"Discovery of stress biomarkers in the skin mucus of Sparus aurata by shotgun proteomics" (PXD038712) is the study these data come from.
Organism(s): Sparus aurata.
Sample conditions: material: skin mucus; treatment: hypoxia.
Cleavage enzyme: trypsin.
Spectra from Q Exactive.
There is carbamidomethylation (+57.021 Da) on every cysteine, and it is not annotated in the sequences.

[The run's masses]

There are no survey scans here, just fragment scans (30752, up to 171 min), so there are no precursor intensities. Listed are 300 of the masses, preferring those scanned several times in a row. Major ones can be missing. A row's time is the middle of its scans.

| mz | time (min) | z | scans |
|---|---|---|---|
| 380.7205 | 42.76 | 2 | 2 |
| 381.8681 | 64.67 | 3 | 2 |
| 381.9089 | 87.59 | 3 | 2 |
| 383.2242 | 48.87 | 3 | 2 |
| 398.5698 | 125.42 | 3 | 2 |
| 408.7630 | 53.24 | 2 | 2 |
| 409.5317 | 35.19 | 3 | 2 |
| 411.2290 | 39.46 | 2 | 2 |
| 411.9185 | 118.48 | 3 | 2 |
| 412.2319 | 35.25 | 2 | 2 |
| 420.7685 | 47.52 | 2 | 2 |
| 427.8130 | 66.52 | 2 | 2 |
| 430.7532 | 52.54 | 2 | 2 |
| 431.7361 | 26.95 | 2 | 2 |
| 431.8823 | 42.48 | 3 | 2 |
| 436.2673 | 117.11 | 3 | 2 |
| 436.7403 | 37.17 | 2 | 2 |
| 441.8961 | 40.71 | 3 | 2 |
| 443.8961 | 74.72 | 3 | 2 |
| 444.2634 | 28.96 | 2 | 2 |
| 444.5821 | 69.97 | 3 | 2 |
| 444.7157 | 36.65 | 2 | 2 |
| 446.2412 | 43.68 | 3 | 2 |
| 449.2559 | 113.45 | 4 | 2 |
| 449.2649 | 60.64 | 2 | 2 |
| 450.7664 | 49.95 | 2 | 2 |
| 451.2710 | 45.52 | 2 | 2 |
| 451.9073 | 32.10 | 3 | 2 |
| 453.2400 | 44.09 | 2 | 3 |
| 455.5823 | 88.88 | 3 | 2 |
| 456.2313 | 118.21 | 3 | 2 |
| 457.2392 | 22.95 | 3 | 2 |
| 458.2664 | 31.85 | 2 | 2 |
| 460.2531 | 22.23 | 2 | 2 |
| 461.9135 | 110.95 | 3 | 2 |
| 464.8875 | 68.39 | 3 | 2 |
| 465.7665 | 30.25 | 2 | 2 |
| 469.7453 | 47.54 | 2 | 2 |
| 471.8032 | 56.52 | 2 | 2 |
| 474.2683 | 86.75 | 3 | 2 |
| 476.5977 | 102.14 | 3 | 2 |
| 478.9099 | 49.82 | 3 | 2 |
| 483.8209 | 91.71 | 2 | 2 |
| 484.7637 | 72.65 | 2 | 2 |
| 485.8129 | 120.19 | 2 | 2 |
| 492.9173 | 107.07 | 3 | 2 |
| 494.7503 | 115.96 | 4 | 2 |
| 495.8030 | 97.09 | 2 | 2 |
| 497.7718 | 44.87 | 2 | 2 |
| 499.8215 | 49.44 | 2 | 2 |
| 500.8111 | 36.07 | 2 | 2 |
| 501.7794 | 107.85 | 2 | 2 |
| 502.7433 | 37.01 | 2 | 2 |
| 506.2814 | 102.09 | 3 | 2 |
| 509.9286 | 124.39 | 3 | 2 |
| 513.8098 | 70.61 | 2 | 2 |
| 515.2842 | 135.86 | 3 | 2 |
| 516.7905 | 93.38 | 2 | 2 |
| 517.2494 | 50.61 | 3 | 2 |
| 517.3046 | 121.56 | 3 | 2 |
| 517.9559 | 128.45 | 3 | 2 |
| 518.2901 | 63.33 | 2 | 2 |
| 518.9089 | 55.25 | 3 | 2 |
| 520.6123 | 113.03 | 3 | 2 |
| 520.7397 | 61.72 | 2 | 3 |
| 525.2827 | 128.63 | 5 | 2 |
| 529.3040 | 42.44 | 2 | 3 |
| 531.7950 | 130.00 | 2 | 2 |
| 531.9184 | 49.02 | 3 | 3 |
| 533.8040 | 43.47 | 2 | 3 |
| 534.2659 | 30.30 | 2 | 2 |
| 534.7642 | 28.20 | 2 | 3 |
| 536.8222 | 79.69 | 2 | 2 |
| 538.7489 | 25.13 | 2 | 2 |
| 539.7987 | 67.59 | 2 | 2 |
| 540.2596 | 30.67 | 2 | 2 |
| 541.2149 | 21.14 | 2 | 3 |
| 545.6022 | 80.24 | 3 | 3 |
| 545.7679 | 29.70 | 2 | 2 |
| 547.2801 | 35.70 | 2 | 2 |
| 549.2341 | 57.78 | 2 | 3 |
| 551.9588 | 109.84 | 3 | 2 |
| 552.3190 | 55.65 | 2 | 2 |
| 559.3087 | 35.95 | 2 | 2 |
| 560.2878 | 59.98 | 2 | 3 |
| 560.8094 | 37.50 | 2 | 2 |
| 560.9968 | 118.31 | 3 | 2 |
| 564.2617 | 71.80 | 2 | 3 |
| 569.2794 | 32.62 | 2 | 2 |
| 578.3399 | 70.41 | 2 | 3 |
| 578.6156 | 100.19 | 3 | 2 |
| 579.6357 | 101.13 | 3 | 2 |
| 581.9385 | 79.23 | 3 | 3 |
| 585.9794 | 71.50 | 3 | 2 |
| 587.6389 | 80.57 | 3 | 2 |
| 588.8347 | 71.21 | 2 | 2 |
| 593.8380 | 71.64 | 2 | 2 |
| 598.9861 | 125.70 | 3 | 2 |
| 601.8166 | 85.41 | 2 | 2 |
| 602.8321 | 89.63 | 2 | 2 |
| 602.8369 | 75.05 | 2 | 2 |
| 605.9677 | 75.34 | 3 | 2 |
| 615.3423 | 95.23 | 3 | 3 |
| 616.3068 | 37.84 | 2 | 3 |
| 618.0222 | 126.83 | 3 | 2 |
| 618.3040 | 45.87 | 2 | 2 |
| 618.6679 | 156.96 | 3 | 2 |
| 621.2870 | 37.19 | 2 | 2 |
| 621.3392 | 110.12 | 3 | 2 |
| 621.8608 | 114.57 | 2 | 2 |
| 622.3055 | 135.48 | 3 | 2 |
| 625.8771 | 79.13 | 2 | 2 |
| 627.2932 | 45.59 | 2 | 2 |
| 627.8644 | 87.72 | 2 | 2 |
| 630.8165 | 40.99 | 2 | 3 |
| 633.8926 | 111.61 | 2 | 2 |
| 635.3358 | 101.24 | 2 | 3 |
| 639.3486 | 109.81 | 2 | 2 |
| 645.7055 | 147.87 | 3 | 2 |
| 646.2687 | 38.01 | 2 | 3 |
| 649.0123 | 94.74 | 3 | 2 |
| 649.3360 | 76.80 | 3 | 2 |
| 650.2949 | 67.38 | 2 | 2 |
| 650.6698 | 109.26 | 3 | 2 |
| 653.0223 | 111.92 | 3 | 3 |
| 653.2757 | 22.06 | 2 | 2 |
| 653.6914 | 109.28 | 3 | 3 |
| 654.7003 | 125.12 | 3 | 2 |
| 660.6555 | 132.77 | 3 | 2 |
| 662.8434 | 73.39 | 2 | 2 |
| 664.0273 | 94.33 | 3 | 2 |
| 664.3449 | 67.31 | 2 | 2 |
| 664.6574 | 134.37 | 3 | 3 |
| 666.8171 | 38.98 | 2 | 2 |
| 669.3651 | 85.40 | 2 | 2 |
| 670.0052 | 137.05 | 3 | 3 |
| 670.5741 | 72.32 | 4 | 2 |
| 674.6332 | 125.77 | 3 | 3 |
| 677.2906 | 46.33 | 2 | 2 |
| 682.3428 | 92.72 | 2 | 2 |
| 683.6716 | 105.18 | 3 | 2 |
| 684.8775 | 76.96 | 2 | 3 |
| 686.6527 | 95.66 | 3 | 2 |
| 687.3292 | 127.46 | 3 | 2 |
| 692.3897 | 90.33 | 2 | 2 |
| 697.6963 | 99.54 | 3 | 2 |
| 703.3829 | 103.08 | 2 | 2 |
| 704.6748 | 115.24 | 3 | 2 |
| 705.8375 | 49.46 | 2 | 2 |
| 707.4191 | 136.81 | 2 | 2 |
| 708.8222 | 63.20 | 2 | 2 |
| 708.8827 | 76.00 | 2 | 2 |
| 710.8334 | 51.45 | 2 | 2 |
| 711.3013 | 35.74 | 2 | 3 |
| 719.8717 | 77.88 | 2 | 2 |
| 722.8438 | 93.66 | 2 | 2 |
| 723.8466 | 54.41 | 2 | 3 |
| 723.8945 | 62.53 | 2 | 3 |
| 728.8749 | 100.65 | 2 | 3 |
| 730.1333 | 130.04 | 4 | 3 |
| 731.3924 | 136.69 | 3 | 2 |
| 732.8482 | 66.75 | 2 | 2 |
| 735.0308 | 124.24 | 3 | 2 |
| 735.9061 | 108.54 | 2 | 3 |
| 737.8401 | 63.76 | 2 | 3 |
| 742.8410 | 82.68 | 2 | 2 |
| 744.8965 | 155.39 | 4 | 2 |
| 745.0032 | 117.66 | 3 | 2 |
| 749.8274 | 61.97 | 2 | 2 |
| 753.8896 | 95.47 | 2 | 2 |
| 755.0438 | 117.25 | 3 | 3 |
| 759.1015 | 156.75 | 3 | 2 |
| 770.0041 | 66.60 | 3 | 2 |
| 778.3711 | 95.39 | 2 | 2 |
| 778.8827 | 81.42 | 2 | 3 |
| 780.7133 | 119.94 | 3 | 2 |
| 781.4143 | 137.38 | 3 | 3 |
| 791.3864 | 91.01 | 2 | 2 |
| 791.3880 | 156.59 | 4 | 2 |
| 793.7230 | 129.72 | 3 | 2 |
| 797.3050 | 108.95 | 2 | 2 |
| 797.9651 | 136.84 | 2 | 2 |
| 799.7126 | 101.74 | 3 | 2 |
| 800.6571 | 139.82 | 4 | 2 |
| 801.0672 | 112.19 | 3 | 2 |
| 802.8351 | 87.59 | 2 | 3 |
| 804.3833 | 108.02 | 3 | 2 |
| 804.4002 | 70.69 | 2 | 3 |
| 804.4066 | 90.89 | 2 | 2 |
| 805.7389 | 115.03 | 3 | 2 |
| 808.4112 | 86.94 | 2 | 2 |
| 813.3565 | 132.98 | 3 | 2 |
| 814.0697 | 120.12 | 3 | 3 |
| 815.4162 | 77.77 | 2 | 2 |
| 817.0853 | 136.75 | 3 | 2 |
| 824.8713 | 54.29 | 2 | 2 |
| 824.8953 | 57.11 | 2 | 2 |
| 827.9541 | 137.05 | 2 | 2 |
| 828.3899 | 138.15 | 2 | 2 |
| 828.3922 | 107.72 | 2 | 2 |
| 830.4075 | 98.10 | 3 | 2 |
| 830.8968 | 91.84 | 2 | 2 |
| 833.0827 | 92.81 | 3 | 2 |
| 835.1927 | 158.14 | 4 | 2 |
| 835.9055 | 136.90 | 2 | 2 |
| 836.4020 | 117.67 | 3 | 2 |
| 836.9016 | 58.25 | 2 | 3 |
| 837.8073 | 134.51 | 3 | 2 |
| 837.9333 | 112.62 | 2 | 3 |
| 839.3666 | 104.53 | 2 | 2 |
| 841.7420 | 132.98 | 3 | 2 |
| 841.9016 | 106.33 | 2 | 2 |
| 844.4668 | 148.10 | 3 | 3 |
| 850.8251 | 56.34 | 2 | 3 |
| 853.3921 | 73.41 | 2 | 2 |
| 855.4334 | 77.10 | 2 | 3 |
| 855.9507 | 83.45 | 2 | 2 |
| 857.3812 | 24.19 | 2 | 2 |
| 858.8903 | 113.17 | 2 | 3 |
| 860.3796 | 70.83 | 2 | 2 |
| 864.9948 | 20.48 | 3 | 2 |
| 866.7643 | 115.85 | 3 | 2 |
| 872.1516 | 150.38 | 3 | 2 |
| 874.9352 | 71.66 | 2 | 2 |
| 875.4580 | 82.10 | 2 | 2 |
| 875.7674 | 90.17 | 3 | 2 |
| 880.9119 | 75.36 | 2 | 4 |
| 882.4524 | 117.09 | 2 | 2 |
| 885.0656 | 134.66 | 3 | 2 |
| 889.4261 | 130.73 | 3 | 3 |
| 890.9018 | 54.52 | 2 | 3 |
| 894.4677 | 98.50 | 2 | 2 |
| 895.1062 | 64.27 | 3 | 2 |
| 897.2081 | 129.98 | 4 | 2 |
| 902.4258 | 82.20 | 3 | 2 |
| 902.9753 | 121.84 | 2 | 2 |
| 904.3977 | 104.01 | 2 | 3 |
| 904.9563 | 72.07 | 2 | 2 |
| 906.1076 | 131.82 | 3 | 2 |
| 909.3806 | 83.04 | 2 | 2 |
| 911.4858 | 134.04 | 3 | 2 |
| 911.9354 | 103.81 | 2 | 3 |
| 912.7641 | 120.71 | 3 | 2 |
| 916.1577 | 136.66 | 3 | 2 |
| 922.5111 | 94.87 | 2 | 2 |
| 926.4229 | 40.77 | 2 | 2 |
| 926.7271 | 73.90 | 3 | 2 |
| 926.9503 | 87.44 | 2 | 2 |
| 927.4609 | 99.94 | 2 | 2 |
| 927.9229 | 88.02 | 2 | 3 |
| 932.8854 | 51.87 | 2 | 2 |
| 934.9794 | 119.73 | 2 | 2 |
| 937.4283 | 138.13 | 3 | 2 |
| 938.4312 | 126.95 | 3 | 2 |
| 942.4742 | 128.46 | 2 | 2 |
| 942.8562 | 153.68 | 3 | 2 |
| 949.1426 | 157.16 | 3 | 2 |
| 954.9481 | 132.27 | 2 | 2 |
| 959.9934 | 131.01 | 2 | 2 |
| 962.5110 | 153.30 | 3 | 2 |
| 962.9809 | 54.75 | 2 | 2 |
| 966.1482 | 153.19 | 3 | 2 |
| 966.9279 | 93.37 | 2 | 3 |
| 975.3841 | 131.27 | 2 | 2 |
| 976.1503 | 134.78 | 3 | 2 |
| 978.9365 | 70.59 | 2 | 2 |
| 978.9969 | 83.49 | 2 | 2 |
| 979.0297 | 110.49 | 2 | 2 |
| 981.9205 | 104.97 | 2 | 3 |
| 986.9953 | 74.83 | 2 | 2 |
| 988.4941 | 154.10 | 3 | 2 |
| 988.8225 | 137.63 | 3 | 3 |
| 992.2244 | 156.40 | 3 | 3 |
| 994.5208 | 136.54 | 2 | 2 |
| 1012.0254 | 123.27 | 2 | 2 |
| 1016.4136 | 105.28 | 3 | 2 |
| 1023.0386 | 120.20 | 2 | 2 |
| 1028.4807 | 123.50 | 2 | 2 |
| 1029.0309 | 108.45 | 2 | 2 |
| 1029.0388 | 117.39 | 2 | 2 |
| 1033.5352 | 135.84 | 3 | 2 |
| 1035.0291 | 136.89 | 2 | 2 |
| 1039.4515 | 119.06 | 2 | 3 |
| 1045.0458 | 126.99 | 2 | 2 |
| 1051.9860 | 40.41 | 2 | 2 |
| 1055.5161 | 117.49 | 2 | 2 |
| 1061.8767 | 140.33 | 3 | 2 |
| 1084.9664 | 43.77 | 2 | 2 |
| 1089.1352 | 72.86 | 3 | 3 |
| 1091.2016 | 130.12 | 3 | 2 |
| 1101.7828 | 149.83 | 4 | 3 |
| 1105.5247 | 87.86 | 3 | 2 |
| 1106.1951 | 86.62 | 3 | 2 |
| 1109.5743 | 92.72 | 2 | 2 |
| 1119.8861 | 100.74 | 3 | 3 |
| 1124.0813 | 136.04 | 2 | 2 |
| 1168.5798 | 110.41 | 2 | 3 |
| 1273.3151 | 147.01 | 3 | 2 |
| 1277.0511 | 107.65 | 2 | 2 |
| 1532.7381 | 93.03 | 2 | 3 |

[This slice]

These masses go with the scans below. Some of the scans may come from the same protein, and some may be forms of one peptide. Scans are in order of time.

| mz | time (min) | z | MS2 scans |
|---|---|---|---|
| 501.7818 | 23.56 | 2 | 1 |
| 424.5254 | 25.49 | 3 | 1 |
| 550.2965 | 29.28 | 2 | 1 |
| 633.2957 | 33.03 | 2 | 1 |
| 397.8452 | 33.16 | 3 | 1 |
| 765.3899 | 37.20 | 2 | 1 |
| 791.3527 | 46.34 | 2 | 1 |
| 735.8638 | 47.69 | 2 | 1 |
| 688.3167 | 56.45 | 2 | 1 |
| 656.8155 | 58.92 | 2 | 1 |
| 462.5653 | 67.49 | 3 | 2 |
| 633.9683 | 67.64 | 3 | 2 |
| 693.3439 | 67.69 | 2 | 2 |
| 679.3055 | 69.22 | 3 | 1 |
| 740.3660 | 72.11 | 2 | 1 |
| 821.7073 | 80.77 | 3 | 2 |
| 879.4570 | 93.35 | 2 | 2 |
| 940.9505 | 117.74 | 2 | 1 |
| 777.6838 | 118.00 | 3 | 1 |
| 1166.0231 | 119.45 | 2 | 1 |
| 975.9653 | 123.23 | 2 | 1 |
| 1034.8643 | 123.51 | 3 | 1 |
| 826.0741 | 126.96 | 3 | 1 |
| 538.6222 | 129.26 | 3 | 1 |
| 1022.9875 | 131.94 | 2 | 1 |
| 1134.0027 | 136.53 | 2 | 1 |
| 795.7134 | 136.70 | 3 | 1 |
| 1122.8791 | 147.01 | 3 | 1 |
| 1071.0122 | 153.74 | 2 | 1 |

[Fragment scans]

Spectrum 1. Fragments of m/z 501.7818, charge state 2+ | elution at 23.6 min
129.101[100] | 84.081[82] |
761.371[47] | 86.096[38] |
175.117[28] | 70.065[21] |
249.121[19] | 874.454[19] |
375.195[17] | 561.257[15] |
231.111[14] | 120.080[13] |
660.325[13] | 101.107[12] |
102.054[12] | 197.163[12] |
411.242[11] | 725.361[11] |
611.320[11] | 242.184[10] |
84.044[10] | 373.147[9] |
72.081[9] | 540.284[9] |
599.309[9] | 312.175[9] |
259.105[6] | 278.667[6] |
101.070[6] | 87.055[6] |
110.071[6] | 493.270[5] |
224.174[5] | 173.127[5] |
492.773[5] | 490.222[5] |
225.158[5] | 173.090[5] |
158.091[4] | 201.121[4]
Fragment ions: 175.117 -> y1, 375.195 -> y3, 490.222 -> y4, 561.257 -> y5, 660.325 -> y6, 761.371 -> y7, 874.454 -> y8, 242.184 -> b2, 158.091 -> y1-NH3, 224.174 -> b2-H2O, 225.158 -> b2-NH3, 101.107 -> a1, 492.773 -> parent-H2O²⁺, 72.081 -> immonium V, 84.044 -> immonium E-H2O, 84.081 -> immonium K-NH3, 86.096 -> immonium L/I, 102.054 -> immonium E, 493.270 -> parent-H2O²⁺ iso1
ID: KLTVADAER [0.99]
From: Galactose-specific lectin nattectin-like (LOC115585363, A0A671YZV5)

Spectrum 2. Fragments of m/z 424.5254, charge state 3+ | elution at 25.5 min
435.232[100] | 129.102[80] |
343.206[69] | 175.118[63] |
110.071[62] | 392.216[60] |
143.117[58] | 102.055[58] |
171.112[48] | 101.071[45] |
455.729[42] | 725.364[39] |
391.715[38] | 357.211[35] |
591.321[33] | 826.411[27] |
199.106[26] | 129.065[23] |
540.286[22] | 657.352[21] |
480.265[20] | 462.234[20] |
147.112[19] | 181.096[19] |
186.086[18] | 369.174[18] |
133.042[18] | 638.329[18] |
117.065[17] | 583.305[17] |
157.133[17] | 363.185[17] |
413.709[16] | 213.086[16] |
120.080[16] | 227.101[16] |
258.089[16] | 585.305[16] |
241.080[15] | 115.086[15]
Fragment ions: 175.118 -> y1, 540.286 -> y4, 455.729 -> y7²⁺, 117.065 -> a2, 102.055 -> immonium E, 110.071 -> immonium H, 133.042 -> immonium C(cam)
ID: GSGCPCIHEVR [0.50]; else something unlisted [0.50]
From: Nuclear pore complex protein Nup85 (NUP85, A0A671XDD7), if the peptide is right

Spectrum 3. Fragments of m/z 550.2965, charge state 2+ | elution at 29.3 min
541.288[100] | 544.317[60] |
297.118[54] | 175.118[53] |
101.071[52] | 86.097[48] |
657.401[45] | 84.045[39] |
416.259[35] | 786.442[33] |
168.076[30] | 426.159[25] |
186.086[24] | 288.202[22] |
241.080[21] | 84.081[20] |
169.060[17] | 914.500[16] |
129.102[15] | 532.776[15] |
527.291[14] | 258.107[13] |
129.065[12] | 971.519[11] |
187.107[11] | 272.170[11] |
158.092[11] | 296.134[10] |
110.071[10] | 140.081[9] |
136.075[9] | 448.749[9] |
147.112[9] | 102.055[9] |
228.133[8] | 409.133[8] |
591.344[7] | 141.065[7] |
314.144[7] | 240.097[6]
Fragment ions: 175.118 -> y1, 288.202 -> y2, 416.259 -> y3, 544.317 -> y4, 657.401 -> y5, 786.442 -> y6, 914.500 -> y7, 971.519 -> y8, 186.086 -> b2, 314.144 -> b3, 527.291 -> y4-NH3, 448.749 -> y7-H2O²⁺, 168.076 -> b2-H2O, 169.060 -> b2-NH3, 296.134 -> b3-H2O, 297.118 -> b3-NH3, 426.159 -> b4-NH3, 101.071 -> a1, 158.092 -> a2, 541.288 -> parent-H2O²⁺, 240.097 -> internal-QE-H2O, 258.107 -> internal-QE, 84.045 -> immonium E-H2O, 86.097 -> immonium L/I, 102.055 -> immonium E
ID: QGQELQQIR [0.99]
From: UBX domain protein 1 (ubxn1, A0A671WJR7)

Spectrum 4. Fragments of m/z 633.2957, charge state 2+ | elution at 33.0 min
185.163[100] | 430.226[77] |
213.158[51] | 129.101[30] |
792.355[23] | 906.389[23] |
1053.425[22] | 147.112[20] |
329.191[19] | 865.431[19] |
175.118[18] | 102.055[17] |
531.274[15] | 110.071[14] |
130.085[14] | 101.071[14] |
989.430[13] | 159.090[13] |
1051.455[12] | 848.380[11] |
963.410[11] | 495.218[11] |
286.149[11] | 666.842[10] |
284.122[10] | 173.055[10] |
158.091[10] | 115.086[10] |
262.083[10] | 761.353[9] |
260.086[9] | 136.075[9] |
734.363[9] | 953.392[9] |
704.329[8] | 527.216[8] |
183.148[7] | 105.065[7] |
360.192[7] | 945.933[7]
Fragment ions: 147.112 -> y1, 430.226 -> y4, 531.274 -> y5, 792.355 -> y7, 906.389 -> y8, 1053.425 -> y9, 527.216 -> y9²⁺, 213.158 -> b2, 360.192 -> b3, 129.101 -> y1-H2O, 130.085 -> y1-NH3, 989.430 -> y9-CH4SO, 495.218 -> y9-CH4SO²⁺, 185.163 -> a2, 262.083 -> internal-M[+15.9949]N, 284.122 -> internal-PGE, 102.055 -> immonium E
ID: LVM[+15.9949]NCTTPGEK [0.99]
From: Fatty acid binding protein 6 (FABP6, A0A671UIH7)

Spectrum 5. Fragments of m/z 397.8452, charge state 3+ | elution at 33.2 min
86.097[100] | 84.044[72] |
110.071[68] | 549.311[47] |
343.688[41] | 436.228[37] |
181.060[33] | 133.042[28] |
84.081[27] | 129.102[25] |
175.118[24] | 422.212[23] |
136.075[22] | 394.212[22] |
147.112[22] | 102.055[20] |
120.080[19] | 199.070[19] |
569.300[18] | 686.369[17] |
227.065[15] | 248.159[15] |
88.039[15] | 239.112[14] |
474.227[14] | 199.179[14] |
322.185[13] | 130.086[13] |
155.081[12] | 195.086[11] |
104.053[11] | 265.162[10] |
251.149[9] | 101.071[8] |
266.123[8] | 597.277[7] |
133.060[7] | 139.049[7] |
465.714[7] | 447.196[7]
Fragment ions: 175.118 -> y1, 322.185 -> y2, 436.228 -> y3, 549.311 -> y4, 686.369 -> y5, 343.688 -> y5²⁺, 394.212 -> y6²⁺, 474.227 -> y7²⁺, 465.714 -> y7-NH3²⁺, 227.065 -> b2-H2O, 102.055 -> a1, 239.112 -> internal-TH, 251.149 -> internal-HI, 84.044 -> immonium E-H2O, 86.097 -> immonium L/I, 88.039 -> immonium D, 110.071 -> immonium H, 120.080 -> immonium F, 133.042 -> immonium C(cam)
ID: EDCTHINFR [0.99]
From: Galactose-specific lectin nattectin-like (LOC115585363, A0A671YZV5)

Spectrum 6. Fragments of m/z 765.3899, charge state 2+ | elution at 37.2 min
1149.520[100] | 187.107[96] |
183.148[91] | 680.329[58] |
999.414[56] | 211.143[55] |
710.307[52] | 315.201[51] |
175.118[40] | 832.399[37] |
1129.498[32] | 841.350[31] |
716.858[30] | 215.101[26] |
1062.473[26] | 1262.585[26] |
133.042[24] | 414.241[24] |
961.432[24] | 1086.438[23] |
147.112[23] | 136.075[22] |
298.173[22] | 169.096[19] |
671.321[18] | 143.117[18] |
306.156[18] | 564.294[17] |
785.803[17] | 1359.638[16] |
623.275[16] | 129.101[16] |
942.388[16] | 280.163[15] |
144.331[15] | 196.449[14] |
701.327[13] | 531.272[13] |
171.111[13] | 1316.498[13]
Fragment ions: 147.112 -> y1, 315.201 -> y3, 531.272 -> y5, 832.399 -> y8, 961.432 -> y9, 1062.473 -> y10, 1149.520 -> y11, 1262.585 -> y12, 1359.638 -> y13, 680.329 -> y13²⁺, 171.111 -> b2, 129.101 -> y1-H2O, 298.173 -> y3-NH3, 671.321 -> y13-H2O²⁺, 143.117 -> a2
ID: VAPLSTETEASEPAK [0.99]
From: Craniofacial development protein 1 (cfdp1, A0A671Y5V9)

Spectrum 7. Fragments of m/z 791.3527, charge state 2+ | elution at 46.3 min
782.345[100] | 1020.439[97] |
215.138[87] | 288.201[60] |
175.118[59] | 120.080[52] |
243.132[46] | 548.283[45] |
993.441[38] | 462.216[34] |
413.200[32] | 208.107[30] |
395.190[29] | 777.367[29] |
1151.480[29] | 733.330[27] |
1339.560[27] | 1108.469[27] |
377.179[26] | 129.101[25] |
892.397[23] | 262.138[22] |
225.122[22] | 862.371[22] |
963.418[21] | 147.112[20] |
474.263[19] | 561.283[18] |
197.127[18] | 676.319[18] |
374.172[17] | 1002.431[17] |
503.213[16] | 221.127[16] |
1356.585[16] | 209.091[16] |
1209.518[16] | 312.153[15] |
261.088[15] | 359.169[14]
Fragment ions: 175.118 -> y1, 474.263 -> y4, 676.319 -> y6, 777.367 -> y7, 892.397 -> y8, 993.441 -> y9, 1108.469 -> y10, 1209.518 -> y11, 1356.585 -> y12, 1339.560 -> y12-NH3, 208.107 -> b2-H2O, 209.091 -> b2-NH3, 782.345 -> parent-H2O²⁺, 120.080 -> immonium F
ID: QPFTDTDTSDEAVR [0.99]
From: Leucine carboxyl methyltransferase 1 (LCMT1, A0A671VJK4)

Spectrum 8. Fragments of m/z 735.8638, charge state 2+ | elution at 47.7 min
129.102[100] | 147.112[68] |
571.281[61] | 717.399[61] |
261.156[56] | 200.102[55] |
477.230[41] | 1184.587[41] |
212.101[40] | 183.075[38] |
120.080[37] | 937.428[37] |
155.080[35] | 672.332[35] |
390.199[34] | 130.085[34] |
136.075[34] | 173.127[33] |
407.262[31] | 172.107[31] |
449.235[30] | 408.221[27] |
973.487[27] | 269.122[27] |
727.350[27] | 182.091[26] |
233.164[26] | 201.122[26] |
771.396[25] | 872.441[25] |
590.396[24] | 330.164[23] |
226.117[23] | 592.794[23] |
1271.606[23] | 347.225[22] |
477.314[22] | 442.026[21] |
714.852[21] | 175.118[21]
Fragment ions: 147.112 -> y1, 261.156 -> y2, 408.221 -> y3, 571.281 -> y4, 771.396 -> y6, 872.441 -> y7, 973.487 -> y8, 1184.587 -> y10, 592.794 -> y10²⁺, 1271.606 -> y11, 200.102 -> b2, 129.102 -> y1-H2O, 130.085 -> y1-NH3, 182.091 -> b2-H2O, 183.075 -> b2-NH3, 269.122 -> b3-H2O, 172.107 -> a2, 727.350 -> parent-NH3²⁺, 173.127 -> internal-TV-CO, 201.122 -> internal-TV, 212.101 -> internal-PN, 120.080 -> immonium F, 136.075 -> immonium Y
ID: QASPNTTTVYFNK [0.99]
From: Sideroflexin-3 (SFXN3, A0A671YSX9)

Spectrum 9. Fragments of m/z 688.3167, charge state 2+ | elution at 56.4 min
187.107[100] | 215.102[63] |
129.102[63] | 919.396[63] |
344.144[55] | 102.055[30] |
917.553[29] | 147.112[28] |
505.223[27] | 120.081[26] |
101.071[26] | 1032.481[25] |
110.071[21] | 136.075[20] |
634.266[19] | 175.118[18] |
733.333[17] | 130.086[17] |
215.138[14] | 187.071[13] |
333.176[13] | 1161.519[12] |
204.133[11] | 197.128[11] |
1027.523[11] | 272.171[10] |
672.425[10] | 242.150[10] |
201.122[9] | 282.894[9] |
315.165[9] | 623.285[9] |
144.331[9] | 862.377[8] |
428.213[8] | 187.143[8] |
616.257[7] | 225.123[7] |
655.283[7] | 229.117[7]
Fragment ions: 147.112 -> y1, 204.133 -> y2, 333.176 -> y3, 505.223 -> y5, 634.266 -> y6, 733.333 -> y7, 862.377 -> y8, 919.396 -> y9, 1032.481 -> y10, 1161.519 -> y11, 215.102 -> b2, 344.144 -> b3, 129.102 -> y1-H2O, 130.086 -> y1-NH3, 315.165 -> y3-H2O, 616.257 -> y6-H2O, 187.107 -> a2, 187.071 -> internal-GE, 201.122 -> internal-VE-CO, 229.117 -> internal-VE, 102.055 -> immonium E
ID: DVEIGEVEGDEGK [0.99]
From: Protein LLP homolog (llph, A0A671VXZ6)

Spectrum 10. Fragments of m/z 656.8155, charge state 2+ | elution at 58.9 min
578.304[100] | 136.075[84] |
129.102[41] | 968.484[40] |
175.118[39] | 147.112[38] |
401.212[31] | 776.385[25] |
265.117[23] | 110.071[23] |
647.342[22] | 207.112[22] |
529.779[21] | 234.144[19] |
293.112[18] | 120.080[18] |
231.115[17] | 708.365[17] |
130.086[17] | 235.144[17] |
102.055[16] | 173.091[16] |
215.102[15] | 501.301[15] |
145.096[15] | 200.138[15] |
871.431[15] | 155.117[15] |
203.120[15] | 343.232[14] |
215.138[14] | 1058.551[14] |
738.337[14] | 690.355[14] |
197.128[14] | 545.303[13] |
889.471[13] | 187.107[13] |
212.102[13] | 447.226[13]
Fragment ions: 175.118 -> y1, 545.303 -> y5, 708.365 -> y6, 871.431 -> y7, 968.484 -> y8, 173.091 -> b2, 690.355 -> y6-H2O, 212.102 -> b3-H2O, 145.096 -> a2, 102.055 -> immonium E, 136.075 -> immonium Y
ID: ATGDPYYLEAGR [0.90]
From: alpha-1,2-Mannosidase (EDEM3, A0A671X4W7)

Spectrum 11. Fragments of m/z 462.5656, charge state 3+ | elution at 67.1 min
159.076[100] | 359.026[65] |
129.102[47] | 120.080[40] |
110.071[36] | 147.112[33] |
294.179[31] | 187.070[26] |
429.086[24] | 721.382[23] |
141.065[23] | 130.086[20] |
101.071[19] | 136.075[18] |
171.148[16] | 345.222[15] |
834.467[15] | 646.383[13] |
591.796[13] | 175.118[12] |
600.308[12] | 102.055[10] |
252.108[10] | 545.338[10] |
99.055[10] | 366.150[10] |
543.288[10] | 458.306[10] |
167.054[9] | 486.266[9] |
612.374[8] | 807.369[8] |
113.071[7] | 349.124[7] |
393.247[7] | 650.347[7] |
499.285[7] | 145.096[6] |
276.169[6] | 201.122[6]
Fragment ions: 147.112 -> y1, 294.179 -> y2, 393.247 -> y3, 650.347 -> y5, 721.382 -> y6, 834.467 -> y7, 486.266 -> y8²⁺, 543.288 -> y10²⁺, 600.308 -> y11²⁺, 187.070 -> b2, 129.102 -> y1-H2O, 130.086 -> y1-NH3, 276.169 -> y2-H2O, 591.796 -> y11-NH3²⁺, 159.076 -> a2, 252.108 -> internal-GGH, 366.150 -> internal-NGGH, 101.071 -> immonium Q, 102.055 -> immonium E, 110.071 -> immonium H, 120.080 -> immonium F
ID: DANGGHLAEQVFK [0.99]
From: Profilin (LOC115578193, A0A671WUP5)
Likely also present: AKVEALQTSIGIR, 3+, precursor 462.61. Ions: 175.118 -> y1, 345.222 -> y3, 458.306 -> y4, 499.285 -> b5, 545.338 -> y5, 646.383 -> y6

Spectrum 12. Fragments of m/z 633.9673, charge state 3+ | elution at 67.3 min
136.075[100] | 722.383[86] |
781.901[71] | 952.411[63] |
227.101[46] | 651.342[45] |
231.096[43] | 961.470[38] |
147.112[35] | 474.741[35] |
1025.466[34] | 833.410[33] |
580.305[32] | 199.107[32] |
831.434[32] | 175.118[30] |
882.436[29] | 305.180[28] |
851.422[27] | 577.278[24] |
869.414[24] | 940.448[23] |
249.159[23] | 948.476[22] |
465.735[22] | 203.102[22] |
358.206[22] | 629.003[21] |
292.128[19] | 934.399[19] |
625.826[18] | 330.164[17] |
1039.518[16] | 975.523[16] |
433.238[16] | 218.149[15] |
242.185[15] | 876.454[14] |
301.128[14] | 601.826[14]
Fragment ions: 147.112 -> y1, 218.149 -> y2, 305.180 -> y3, 433.238 -> y4, 580.305 -> y5, 651.342 -> y6, 722.383 -> y7, 851.422 -> y8, 948.476 -> y9, 474.741 -> y9²⁺, 577.278 -> b4, 952.411 -> b8, 833.410 -> y8-H2O, 465.735 -> y9-H2O²⁺, 934.399 -> b8-H2O, 249.159 -> a2, 199.107 -> internal-PE-CO, 227.101 -> internal-PE, 301.128 -> internal-YH, 136.075 -> immonium Y
ID: YLYHSSSNPEAAFQSAK [0.99]
From: Nucleoporin 205 (NUP205, A0A671U7X7)

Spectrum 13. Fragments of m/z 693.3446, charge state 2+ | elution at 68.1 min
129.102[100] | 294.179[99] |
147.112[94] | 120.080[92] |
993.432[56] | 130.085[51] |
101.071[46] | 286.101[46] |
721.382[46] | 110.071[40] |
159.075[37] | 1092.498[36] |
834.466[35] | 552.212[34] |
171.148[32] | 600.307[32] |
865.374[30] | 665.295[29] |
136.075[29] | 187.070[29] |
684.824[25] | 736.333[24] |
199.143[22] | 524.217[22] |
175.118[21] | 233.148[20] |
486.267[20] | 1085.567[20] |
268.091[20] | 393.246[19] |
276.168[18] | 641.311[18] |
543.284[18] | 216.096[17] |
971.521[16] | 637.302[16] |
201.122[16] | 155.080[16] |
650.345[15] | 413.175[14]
Same neutral mass as scan 11, at another charge. Recurring here: scan 11's y2, y3, y5, y6, y7, y8²⁺, y10²⁺ and y11²⁺.
Fragment ions: 147.112 -> y1, 294.179 -> y2, 393.246 -> y3, 650.345 -> y5, 721.382 -> y6, 834.466 -> y7, 971.521 -> y8, 486.267 -> y8²⁺, 1085.567 -> y10, 543.284 -> y10²⁺, 600.307 -> y11²⁺, 187.070 -> b2, 552.212 -> b6, 665.295 -> b7, 736.333 -> b8, 865.374 -> b9, 993.432 -> b10, 1092.498 -> b11, 129.102 -> y1-H2O, 130.085 -> y1-NH3, 276.168 -> y2-H2O, 159.075 -> a2, 524.217 -> a6, 637.302 -> a7, 684.824 -> parent-NH3²⁺, 101.071 -> immonium Q, 110.071 -> immonium H, 120.080 -> immonium F
ID: DANGGHLAEQVFK [0.99]
From: Profilin (LOC115578193, A0A671WUP5)

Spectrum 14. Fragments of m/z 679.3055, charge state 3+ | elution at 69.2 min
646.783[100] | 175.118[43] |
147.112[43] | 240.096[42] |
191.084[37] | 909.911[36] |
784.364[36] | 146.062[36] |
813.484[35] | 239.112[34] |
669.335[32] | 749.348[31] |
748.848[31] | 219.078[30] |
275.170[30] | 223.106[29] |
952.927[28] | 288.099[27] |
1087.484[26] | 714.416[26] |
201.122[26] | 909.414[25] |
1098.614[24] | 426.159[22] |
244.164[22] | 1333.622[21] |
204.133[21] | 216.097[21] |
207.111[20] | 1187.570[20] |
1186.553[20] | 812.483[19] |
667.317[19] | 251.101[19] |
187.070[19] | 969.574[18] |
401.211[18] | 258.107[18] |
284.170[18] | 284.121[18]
Fragment ions: 147.112 -> y1, 284.170 -> y2, 207.111 -> y3²⁺, 1087.484 -> y8, 1186.553 -> y9, 1333.622 -> y10, 667.317 -> y10²⁺, 748.848 -> y11²⁺, 784.364 -> y12²⁺, 909.414 -> y14²⁺, 952.927 -> y15²⁺, 219.078 -> b2, 288.099 -> b3-H2O, 191.084 -> a2, 749.348 -> y11²⁺ iso1, 909.911 -> y14²⁺ iso1
ID: MSSYAYFVQTCREEHK [0.99]
From: High mobility group-T protein-like (LOC115594324, A0A671YGC2)

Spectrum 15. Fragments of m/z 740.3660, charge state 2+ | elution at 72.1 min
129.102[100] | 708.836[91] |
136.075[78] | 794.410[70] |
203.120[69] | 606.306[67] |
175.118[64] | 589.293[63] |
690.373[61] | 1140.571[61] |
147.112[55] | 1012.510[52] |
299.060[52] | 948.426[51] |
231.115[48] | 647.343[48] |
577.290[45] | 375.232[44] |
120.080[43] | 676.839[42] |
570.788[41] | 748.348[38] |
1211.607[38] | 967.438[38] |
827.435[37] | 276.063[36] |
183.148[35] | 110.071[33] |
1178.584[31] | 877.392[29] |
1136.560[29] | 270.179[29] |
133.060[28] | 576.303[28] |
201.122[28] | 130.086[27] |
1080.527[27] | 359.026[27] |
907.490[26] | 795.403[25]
Fragment ions: 175.118 -> y1, 576.303 -> y5, 647.343 -> y6, 794.410 -> y7, 907.490 -> y8, 1136.560 -> y10, 120.080 -> immonium F
ID: GTGQNDLFASVSQR [0.90]
From: N-terminal kinase-like protein (SCYL1, A0A671WZ42)
Likely also present: LGVAGAGQHISDSLR, 2+, precursor 740.90. Ions: 270.179 -> b3, 375.232 -> y3, 577.290 -> y5, 690.373 -> y6, 827.435 -> y7, 1012.510 -> y9, 1140.571 -> y11, 1211.607 -> y12

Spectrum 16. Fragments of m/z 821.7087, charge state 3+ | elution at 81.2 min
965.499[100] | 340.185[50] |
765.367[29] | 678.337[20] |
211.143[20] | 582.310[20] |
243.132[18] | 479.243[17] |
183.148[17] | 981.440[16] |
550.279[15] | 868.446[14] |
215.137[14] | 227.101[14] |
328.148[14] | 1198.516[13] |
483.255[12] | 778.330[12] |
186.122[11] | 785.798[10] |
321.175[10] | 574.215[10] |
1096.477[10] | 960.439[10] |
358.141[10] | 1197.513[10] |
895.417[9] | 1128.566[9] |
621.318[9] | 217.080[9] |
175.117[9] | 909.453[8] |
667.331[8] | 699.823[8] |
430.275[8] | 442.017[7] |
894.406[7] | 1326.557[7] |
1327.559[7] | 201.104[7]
Fragment ions: 321.175 -> y3, 479.243 -> y5, 550.279 -> y6, 621.318 -> y7, 678.337 -> y8, 765.367 -> y9, 894.406 -> y10, 981.440 -> y11, 1096.477 -> y12, 1197.513 -> y13, 1326.557 -> y14, 243.132 -> b2, 340.185 -> b3, 582.310 -> b5, 909.453 -> b8, 215.137 -> a2, 183.148 -> internal-PL-CO, 211.143 -> internal-PL, 217.080 -> internal-TD, 227.101 -> internal-EP, 328.148 -> internal-PET, 358.141 -> internal-PME, 574.215 -> internal-PMETD, 1198.516 -> y13 iso1, 1327.559 -> y14 iso1
ID: LEPLEPETPMETDSESGAASASSK [0.99]
From: Ubiquitin carboxyl-terminal hydrolase (USP14, A0A671Y160)

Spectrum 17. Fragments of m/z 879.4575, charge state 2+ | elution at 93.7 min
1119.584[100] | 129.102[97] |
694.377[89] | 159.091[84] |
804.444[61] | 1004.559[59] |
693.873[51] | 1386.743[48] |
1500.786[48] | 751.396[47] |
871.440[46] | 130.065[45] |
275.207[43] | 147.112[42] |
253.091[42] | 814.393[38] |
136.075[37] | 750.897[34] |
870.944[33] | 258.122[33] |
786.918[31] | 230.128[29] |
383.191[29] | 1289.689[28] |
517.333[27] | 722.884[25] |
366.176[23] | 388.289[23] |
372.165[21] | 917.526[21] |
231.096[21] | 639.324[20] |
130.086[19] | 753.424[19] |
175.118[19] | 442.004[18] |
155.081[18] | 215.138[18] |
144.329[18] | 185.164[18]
Fragment ions: 147.112 -> y1, 275.207 -> y2, 388.289 -> y3, 517.333 -> y4, 804.444 -> y7, 917.526 -> y8, 1004.559 -> y9, 1119.584 -> y10, 1289.689 -> y12, 1386.743 -> y13, 693.873 -> y13²⁺, 1500.786 -> y15, 750.897 -> y15²⁺, 258.122 -> b2, 372.165 -> b4, 639.324 -> b7, 129.102 -> y1-H2O, 130.086 -> y1-NH3, 230.128 -> a2, 870.944 -> parent-NH3²⁺, 155.081 -> internal-GP, 215.138 -> internal-IT, 383.191 -> internal-PGLD, 159.091 -> immonium W, 751.396 -> y15²⁺ iso1, 871.440 -> parent-NH3²⁺ iso1
ID: WAGGPGLDSITADEIKK [0.99]
From: Profilin (LOC115578193, A0A671WUP5)

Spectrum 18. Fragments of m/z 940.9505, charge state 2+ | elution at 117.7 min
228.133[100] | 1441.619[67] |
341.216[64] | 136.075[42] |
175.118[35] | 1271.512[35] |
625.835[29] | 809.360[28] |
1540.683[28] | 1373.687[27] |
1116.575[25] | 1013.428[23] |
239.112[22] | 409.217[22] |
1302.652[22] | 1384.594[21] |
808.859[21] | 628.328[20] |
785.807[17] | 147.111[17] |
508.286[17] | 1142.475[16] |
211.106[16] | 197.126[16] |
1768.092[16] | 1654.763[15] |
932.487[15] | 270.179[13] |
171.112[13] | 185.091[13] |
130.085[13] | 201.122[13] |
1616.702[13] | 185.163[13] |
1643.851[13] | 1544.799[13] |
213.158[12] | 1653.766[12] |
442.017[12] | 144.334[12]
Fragment ions: 175.118 -> y1, 1013.428 -> y8, 1142.475 -> y9, 1271.512 -> y10, 1384.594 -> y11, 1441.619 -> y12, 1540.683 -> y13, 1653.766 -> y14, 228.133 -> b2, 341.216 -> b3, 211.106 -> b2-NH3, 171.112 -> internal-GL, 185.163 -> internal-LV-CO, 213.158 -> internal-LV, 270.179 -> internal-LVG, 1654.763 -> y14 iso1
ID: VQLVGLEEESSEFVCR [0.90]
From: DDB1- and CUL4-associated factor 7 (DCAF7, A0A671YCA4)

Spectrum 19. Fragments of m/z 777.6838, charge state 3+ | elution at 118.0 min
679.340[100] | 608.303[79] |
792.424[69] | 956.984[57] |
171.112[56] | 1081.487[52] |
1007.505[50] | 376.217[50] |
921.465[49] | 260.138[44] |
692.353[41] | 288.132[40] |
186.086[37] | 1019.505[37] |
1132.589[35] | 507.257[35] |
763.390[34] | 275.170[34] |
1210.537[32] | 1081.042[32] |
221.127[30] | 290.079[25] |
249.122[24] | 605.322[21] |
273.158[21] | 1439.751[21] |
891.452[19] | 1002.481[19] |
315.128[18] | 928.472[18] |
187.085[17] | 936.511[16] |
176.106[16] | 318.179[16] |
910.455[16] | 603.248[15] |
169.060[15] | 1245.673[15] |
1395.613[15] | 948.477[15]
Fragment ions: 275.170 -> y3, 376.217 -> y4, 507.257 -> y5, 608.303 -> y6, 679.340 -> y7, 792.424 -> y8, 921.465 -> y9, 1081.487 -> y10, 1210.537 -> y11, 1395.613 -> y13, 288.132 -> b2, 603.248 -> b5, 260.138 -> a2, 186.086 -> internal-GQ, 290.079 -> internal-EC, 315.128 -> internal-GQE
ID: TWSNNFSVGQECELATMTGAK [0.99]
From: Fatty acid binding protein 6 (FABP6, A0A671UIH7)

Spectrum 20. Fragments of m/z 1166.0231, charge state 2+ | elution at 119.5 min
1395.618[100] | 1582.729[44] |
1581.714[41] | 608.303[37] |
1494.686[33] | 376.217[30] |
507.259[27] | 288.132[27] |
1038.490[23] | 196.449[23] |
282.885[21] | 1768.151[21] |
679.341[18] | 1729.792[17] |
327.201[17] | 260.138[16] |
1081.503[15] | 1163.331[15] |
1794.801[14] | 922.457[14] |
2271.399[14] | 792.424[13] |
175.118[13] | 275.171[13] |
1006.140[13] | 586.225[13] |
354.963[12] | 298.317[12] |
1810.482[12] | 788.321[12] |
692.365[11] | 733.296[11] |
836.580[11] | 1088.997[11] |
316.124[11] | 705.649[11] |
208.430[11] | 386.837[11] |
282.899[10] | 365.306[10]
The same neutral mass as scan 19, at another charge. The peaks in common include scan 19's y3, y4, y5, y6, y7, y8, y10 and y13.
Fragment ions: 275.171 -> y3, 376.217 -> y4, 507.259 -> y5, 608.303 -> y6, 679.341 -> y7, 792.424 -> y8, 1081.503 -> y10, 1395.618 -> y13, 1494.686 -> y14, 1581.714 -> y15, 288.132 -> b2, 586.225 -> b5-NH3, 733.296 -> b6-NH3, 260.138 -> a2, 316.124 -> internal-SNN, 1582.729 -> y15 iso1
ID: TWSNNFSVGQECELATMTGAK [0.99]
From: Fatty acid binding protein 6 (FABP6, A0A671UIH7)

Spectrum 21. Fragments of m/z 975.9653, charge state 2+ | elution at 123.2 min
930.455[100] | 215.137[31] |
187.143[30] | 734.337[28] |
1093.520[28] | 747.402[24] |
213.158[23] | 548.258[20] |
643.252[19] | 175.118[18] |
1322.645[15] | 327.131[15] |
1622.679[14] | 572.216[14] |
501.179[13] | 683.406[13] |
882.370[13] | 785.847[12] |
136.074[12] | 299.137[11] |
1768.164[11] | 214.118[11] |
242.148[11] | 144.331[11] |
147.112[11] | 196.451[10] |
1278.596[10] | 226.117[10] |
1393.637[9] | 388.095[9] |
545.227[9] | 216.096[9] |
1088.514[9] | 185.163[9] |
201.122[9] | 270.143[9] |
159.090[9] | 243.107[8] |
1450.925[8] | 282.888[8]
Fragment ions: 175.118 -> y1, 548.258 -> y4, 734.337 -> y5, 930.455 -> y7, 1093.520 -> y8, 1278.596 -> y10, 1622.679 -> y13, 215.137 -> b2, 187.143 -> a2, 243.107 -> internal-NQ, 136.074 -> immonium Y, 159.090 -> immonium W
ID: TLLDDNGQYPVWMNQR as its M+1 isotope [0.95]
From: Protein LLP homolog (llph, A0A671VXZ6)

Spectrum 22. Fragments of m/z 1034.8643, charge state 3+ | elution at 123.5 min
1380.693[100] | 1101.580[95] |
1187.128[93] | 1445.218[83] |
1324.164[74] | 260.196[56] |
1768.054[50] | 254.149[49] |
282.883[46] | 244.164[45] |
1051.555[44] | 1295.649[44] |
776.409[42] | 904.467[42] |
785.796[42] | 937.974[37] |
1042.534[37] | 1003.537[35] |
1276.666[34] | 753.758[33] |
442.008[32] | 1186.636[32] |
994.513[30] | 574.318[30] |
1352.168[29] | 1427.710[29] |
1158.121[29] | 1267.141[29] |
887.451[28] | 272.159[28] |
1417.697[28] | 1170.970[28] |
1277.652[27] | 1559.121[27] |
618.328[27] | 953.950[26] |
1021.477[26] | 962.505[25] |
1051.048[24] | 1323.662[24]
Fragment ions: 260.196 -> y2, 574.318 -> y5, 776.409 -> y7, 904.467 -> y8, 1003.537 -> y9, 1276.666 -> y12, 937.974 -> y17²⁺, 994.513 -> y18²⁺, 1051.048 -> y19²⁺, 1101.580 -> y20²⁺, 1158.121 -> y21²⁺, 1186.636 -> y22²⁺, 1323.662 -> y25²⁺, 1352.168 -> y26²⁺, 1380.693 -> y27²⁺, 272.159 -> b3, 887.451 -> y8-NH3, 1042.534 -> y19-NH3²⁺, 254.149 -> b3-H2O, 244.164 -> a3, 1051.555 -> y19²⁺ iso1, 1324.164 -> y25²⁺ iso1
ID: LTGAGGGGCGITLLRPETDSSVVQTTAQDLK [0.99]
From: Mevalonate kinase (MVK, A0A671Y503)

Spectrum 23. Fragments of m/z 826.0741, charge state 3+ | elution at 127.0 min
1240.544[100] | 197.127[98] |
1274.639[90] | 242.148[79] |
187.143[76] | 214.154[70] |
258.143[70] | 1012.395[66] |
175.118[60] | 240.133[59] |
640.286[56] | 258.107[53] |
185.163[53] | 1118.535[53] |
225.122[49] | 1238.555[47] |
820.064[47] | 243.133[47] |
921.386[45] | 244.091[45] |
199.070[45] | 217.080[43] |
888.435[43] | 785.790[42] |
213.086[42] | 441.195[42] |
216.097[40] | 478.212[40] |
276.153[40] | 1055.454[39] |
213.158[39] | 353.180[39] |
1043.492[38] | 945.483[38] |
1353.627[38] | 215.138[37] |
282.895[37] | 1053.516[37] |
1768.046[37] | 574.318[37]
Fragment ions: 276.153 -> y2, 574.318 -> y5, 1274.639 -> y11, 1053.516 -> y18²⁺, 242.148 -> b2, 258.143 -> y2-H2O, 225.122 -> b2-NH3, 353.180 -> b3-H2O, 441.195 -> b4-NH3, 214.154 -> a2, 820.064 -> parent-H2O³⁺
ID: QLESMLEDQKTEEEVIQAVEK [0.90]
From: Prosaposin (PSAP, A0A671YNA5)

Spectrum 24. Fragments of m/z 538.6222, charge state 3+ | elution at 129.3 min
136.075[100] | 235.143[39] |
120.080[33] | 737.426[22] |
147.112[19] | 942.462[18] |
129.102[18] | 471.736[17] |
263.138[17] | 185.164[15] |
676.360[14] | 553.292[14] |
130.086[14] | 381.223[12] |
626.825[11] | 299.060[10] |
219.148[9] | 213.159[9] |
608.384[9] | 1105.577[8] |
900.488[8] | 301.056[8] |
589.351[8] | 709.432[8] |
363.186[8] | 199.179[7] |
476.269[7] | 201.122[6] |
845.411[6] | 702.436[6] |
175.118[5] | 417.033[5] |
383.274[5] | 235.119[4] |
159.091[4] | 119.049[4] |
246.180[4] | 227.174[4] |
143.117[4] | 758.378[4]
Fragment ions: 147.112 -> y1, 246.180 -> y2, 1105.577 -> y9, 553.292 -> y9²⁺, 626.825 -> y10²⁺, 676.360 -> y11²⁺, 263.138 -> b2, 129.102 -> y1-H2O, 130.086 -> y1-NH3, 235.143 -> a2, 120.080 -> immonium F, 136.075 -> immonium Y
ID: YVVFPLRGEFCVK [0.90]
From: Tyrosine--tRNA ligase (YARS1, A0A671U9T9)
Likely also present: LRLPAGEYVIVPSTFEPHK, 4+, precursor 539.05. Ions: 381.223 -> y3, 383.274 -> b3, 608.384 -> b6, 737.426 -> b7, 758.378 -> y6, 845.411 -> y7, 900.488 -> b8, 942.462 -> y8

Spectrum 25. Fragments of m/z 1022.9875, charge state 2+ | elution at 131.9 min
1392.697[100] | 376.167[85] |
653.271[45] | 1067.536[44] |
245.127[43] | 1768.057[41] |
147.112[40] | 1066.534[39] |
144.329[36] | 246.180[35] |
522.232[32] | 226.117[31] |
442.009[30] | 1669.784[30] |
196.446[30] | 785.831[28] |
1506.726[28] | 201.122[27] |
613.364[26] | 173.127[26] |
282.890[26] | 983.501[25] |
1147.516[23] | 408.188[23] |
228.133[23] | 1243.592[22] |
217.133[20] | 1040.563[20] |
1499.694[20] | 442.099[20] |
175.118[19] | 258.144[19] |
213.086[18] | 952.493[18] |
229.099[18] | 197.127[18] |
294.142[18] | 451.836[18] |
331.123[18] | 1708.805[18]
Fragment ions: 147.112 -> y1, 246.180 -> y2, 952.493 -> y8, 1392.697 -> y13, 1506.726 -> y14, 1669.784 -> y15, 229.099 -> b2, 376.167 -> b3, 653.271 -> b5, 408.188 -> internal-PFY, 522.232 -> internal-PFYN
ID: MPFYNPGGTQTLTEFDVK [0.90]
From: Nuclear pore complex protein Nup85 (NUP85, A0A671XDD7)

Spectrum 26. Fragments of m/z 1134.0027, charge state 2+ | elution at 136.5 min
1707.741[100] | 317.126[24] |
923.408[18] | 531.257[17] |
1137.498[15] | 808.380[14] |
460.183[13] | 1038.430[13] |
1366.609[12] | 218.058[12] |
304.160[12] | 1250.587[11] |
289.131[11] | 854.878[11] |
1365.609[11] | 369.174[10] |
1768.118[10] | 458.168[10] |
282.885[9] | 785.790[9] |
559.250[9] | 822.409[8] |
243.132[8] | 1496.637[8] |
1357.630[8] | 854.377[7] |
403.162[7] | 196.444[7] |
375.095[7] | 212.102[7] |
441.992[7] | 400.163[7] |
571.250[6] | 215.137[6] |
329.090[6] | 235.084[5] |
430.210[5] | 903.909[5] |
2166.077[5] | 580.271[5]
Fragment ions: none
ID: none found

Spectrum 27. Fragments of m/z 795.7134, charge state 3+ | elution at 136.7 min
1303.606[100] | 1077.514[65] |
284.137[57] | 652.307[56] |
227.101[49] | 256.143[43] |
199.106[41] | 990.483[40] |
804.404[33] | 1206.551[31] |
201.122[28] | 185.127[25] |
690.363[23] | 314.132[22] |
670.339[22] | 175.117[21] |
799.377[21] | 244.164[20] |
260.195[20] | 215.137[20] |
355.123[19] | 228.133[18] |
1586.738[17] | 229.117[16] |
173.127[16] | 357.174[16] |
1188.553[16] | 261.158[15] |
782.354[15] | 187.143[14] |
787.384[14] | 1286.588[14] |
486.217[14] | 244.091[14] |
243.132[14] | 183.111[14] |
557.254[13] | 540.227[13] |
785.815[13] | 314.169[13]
Fragment ions: 260.195 -> y2, 690.363 -> y6, 804.404 -> y7, 990.483 -> y8, 1077.514 -> y9, 1206.551 -> y10, 1303.606 -> y11, 652.307 -> y11²⁺, 1586.738 -> y13, 185.127 -> b2, 314.169 -> b3, 557.254 -> b5, 670.339 -> b6, 799.377 -> b7, 787.384 -> y7-NH3, 1188.553 -> y10-H2O, 1286.588 -> y11-NH3, 540.227 -> b5-NH3, 782.354 -> b7-NH3, 199.106 -> internal-EP-CO, 215.137 -> internal-IE-CO, 227.101 -> internal-EP, 228.133 -> internal-NL, 243.132 -> internal-IE, 244.091 -> internal-EN, 256.143 -> internal-PW-CO, 284.137 -> internal-PW, 314.132 -> internal-PES, 357.174 -> internal-ENL, 486.217 -> internal-IEEN
ID: AIEENLEPWPESWNTEEALK [0.99]
From: Phosphoglucomutase 2 (PGM2, A0A671TY70)

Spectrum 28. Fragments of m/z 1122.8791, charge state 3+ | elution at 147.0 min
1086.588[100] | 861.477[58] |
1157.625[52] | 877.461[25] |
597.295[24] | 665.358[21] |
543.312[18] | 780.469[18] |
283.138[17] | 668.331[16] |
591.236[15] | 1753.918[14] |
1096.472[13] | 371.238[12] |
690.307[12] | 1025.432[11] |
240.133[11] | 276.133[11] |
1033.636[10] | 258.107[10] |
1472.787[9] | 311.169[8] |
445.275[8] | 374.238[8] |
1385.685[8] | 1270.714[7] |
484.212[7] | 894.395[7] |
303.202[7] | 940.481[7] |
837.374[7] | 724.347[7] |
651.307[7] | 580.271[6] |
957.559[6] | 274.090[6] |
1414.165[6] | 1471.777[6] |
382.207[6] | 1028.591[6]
Fragment ions: 303.202 -> y3, 374.238 -> y4, 445.275 -> y5, 665.358 -> y7, 861.477 -> y9, 1086.588 -> y11, 1157.625 -> y12, 1270.714 -> y13, 1471.777 -> y15, 1753.918 -> y18, 877.461 -> y18²⁺, 591.236 -> b5, 690.307 -> b6, 837.374 -> b7, 894.395 -> b8, 1025.432 -> b9, 1096.472 -> b10, 258.107 -> internal-QE, 276.133 -> internal-FQ, 283.138 -> internal-PGQ, 382.207 -> internal-QPVG, 484.212 -> internal-PGQSN, 597.295 -> internal-PGQSNI, 1472.787 -> y15 iso1
ID: DAFQEVFGMAMVTGEPGQSNIAPQPVGYAAGVK [0.99]
From: Proline-rich coiled-coil 1 (PRRC1, A0A671VMJ7)

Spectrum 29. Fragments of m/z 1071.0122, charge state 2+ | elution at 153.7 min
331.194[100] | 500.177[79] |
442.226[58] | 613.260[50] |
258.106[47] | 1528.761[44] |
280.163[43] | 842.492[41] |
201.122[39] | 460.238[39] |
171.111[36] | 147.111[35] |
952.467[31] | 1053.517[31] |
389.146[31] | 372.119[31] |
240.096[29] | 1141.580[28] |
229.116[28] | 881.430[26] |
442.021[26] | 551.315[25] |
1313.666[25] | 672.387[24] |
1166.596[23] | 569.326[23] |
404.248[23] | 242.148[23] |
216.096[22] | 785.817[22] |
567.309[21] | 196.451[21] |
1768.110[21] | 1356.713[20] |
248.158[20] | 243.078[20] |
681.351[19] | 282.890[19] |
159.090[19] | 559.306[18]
Fragment ions: 147.111 -> y1, 248.158 -> y2, 404.248 -> y4, 567.309 -> y5, 681.351 -> y6, 881.430 -> y8, 952.467 -> y9, 1053.517 -> y10, 1166.596 -> y11, 1313.666 -> y12, 1528.761 -> y14, 243.078 -> b2, 372.119 -> b3, 500.177 -> b4, 613.260 -> b5, 389.146 -> internal-MEQ
ID: [-17.0265]-QMEQISQFLTAAENYGVTK [0.99]
From: Transgelin (TAGLN, A0A671TGS5)

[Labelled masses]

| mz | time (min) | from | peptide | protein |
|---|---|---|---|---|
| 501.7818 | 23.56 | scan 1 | KLTVADAER | Galactose-specific lectin nattectin-like (A0A671YZV5) |
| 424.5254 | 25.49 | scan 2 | GSGCPCIHEVR (only a guess) | NUP85, if the peptide is right |
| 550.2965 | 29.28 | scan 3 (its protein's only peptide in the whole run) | QGQELQQIR | ubxn1 (rests on one peptide) |
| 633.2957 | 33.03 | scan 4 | LVM[+15.9949]NCTTPGEK | FABP6 |
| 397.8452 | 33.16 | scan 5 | EDCTHINFR | Galactose-specific lectin nattectin-like (A0A671YZV5) |
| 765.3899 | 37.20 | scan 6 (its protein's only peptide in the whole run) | VAPLSTETEASEPAK | cfdp1 (rests on one peptide) |
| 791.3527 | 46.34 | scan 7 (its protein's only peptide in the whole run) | QPFTDTDTSDEAVR | LCMT1 (rests on one peptide) |
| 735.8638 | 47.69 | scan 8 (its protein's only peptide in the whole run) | QASPNTTTVYFNK | SFXN3 (rests on one peptide) |
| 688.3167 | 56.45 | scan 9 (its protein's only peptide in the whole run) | DVEIGEVEGDEGK | llph (rests on one peptide) |
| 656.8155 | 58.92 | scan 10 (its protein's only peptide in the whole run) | ATGDPYYLEAGR | EDEM3 (rests on one peptide) |
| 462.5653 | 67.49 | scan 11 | DANGGHLAEQVFK | Profilin (A0A671WUP5) |
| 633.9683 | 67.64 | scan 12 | YLYHSSSNPEAAFQSAK | NUP205 |
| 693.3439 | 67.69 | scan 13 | DANGGHLAEQVFK | Profilin (A0A671WUP5) |
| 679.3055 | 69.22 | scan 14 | MSSYAYFVQTCREEHK | High mobility group-T protein-like (A0A671YGC2) |
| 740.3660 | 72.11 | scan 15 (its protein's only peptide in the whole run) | GTGQNDLFASVSQR | SCYL1 (rests on one peptide) |
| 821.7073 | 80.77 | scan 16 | LEPLEPETPMETDSESGAASASSK | USP14 |
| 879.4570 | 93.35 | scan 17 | WAGGPGLDSITADEIKK | Profilin (A0A671WUP5) |
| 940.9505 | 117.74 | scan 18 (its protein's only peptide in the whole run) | VQLVGLEEESSEFVCR | DCAF7 (rests on one peptide) |
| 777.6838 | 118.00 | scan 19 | TWSNNFSVGQECELATMTGAK | FABP6 |
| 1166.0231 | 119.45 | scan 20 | TWSNNFSVGQECELATMTGAK | FABP6 |
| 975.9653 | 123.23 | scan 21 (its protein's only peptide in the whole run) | TLLDDNGQYPVWMNQR as its M+1 isotope | llph (rests on one peptide) |
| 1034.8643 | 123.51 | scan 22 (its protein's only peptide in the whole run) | LTGAGGGGCGITLLRPETDSSVVQTTAQDLK | MVK (rests on one peptide) |
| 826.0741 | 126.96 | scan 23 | QLESMLEDQKTEEEVIQAVEK | PSAP |
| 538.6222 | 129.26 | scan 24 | YVVFPLRGEFCVK | YARS1 |
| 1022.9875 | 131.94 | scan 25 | MPFYNPGGTQTLTEFDVK | NUP85 |
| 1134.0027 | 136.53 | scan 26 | not assigned | - |
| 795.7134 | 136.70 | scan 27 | AIEENLEPWPESWNTEEALK | PGM2 |
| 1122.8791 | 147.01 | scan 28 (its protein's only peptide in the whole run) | DAFQEVFGMAMVTGEPGQSNIAPQPVGYAAGVK | PRRC1 (rests on one peptide) |
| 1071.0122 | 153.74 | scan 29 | [-17.0265]-QMEQISQFLTAAENYGVTK | TAGLN |

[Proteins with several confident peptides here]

- Scans 1 and 5: 2 peptides of Galactose-specific lectin nattectin-like (LOC115585363, A0A671YZV5). These scans cover residues 65-73 and 147-155 of its 176 residues.
- Scans 4, 19 and 20: 2 peptides of Fatty acid binding protein 6 (FABP6, A0A671UIH7). These scans cover residues 54-74 and 104-114 of its 125 residues.
- Scans 9 and 21: 2 peptides of Protein LLP homolog (llph, A0A671VXZ6). These scans cover residues 63-75 and 86-101 of its 126 residues.
- Scans 11, 13 and 17: 2 peptides of Profilin (LOC115578193, A0A671WUP5). These scans cover residues 32-48 and 159-171 of its 181 residues.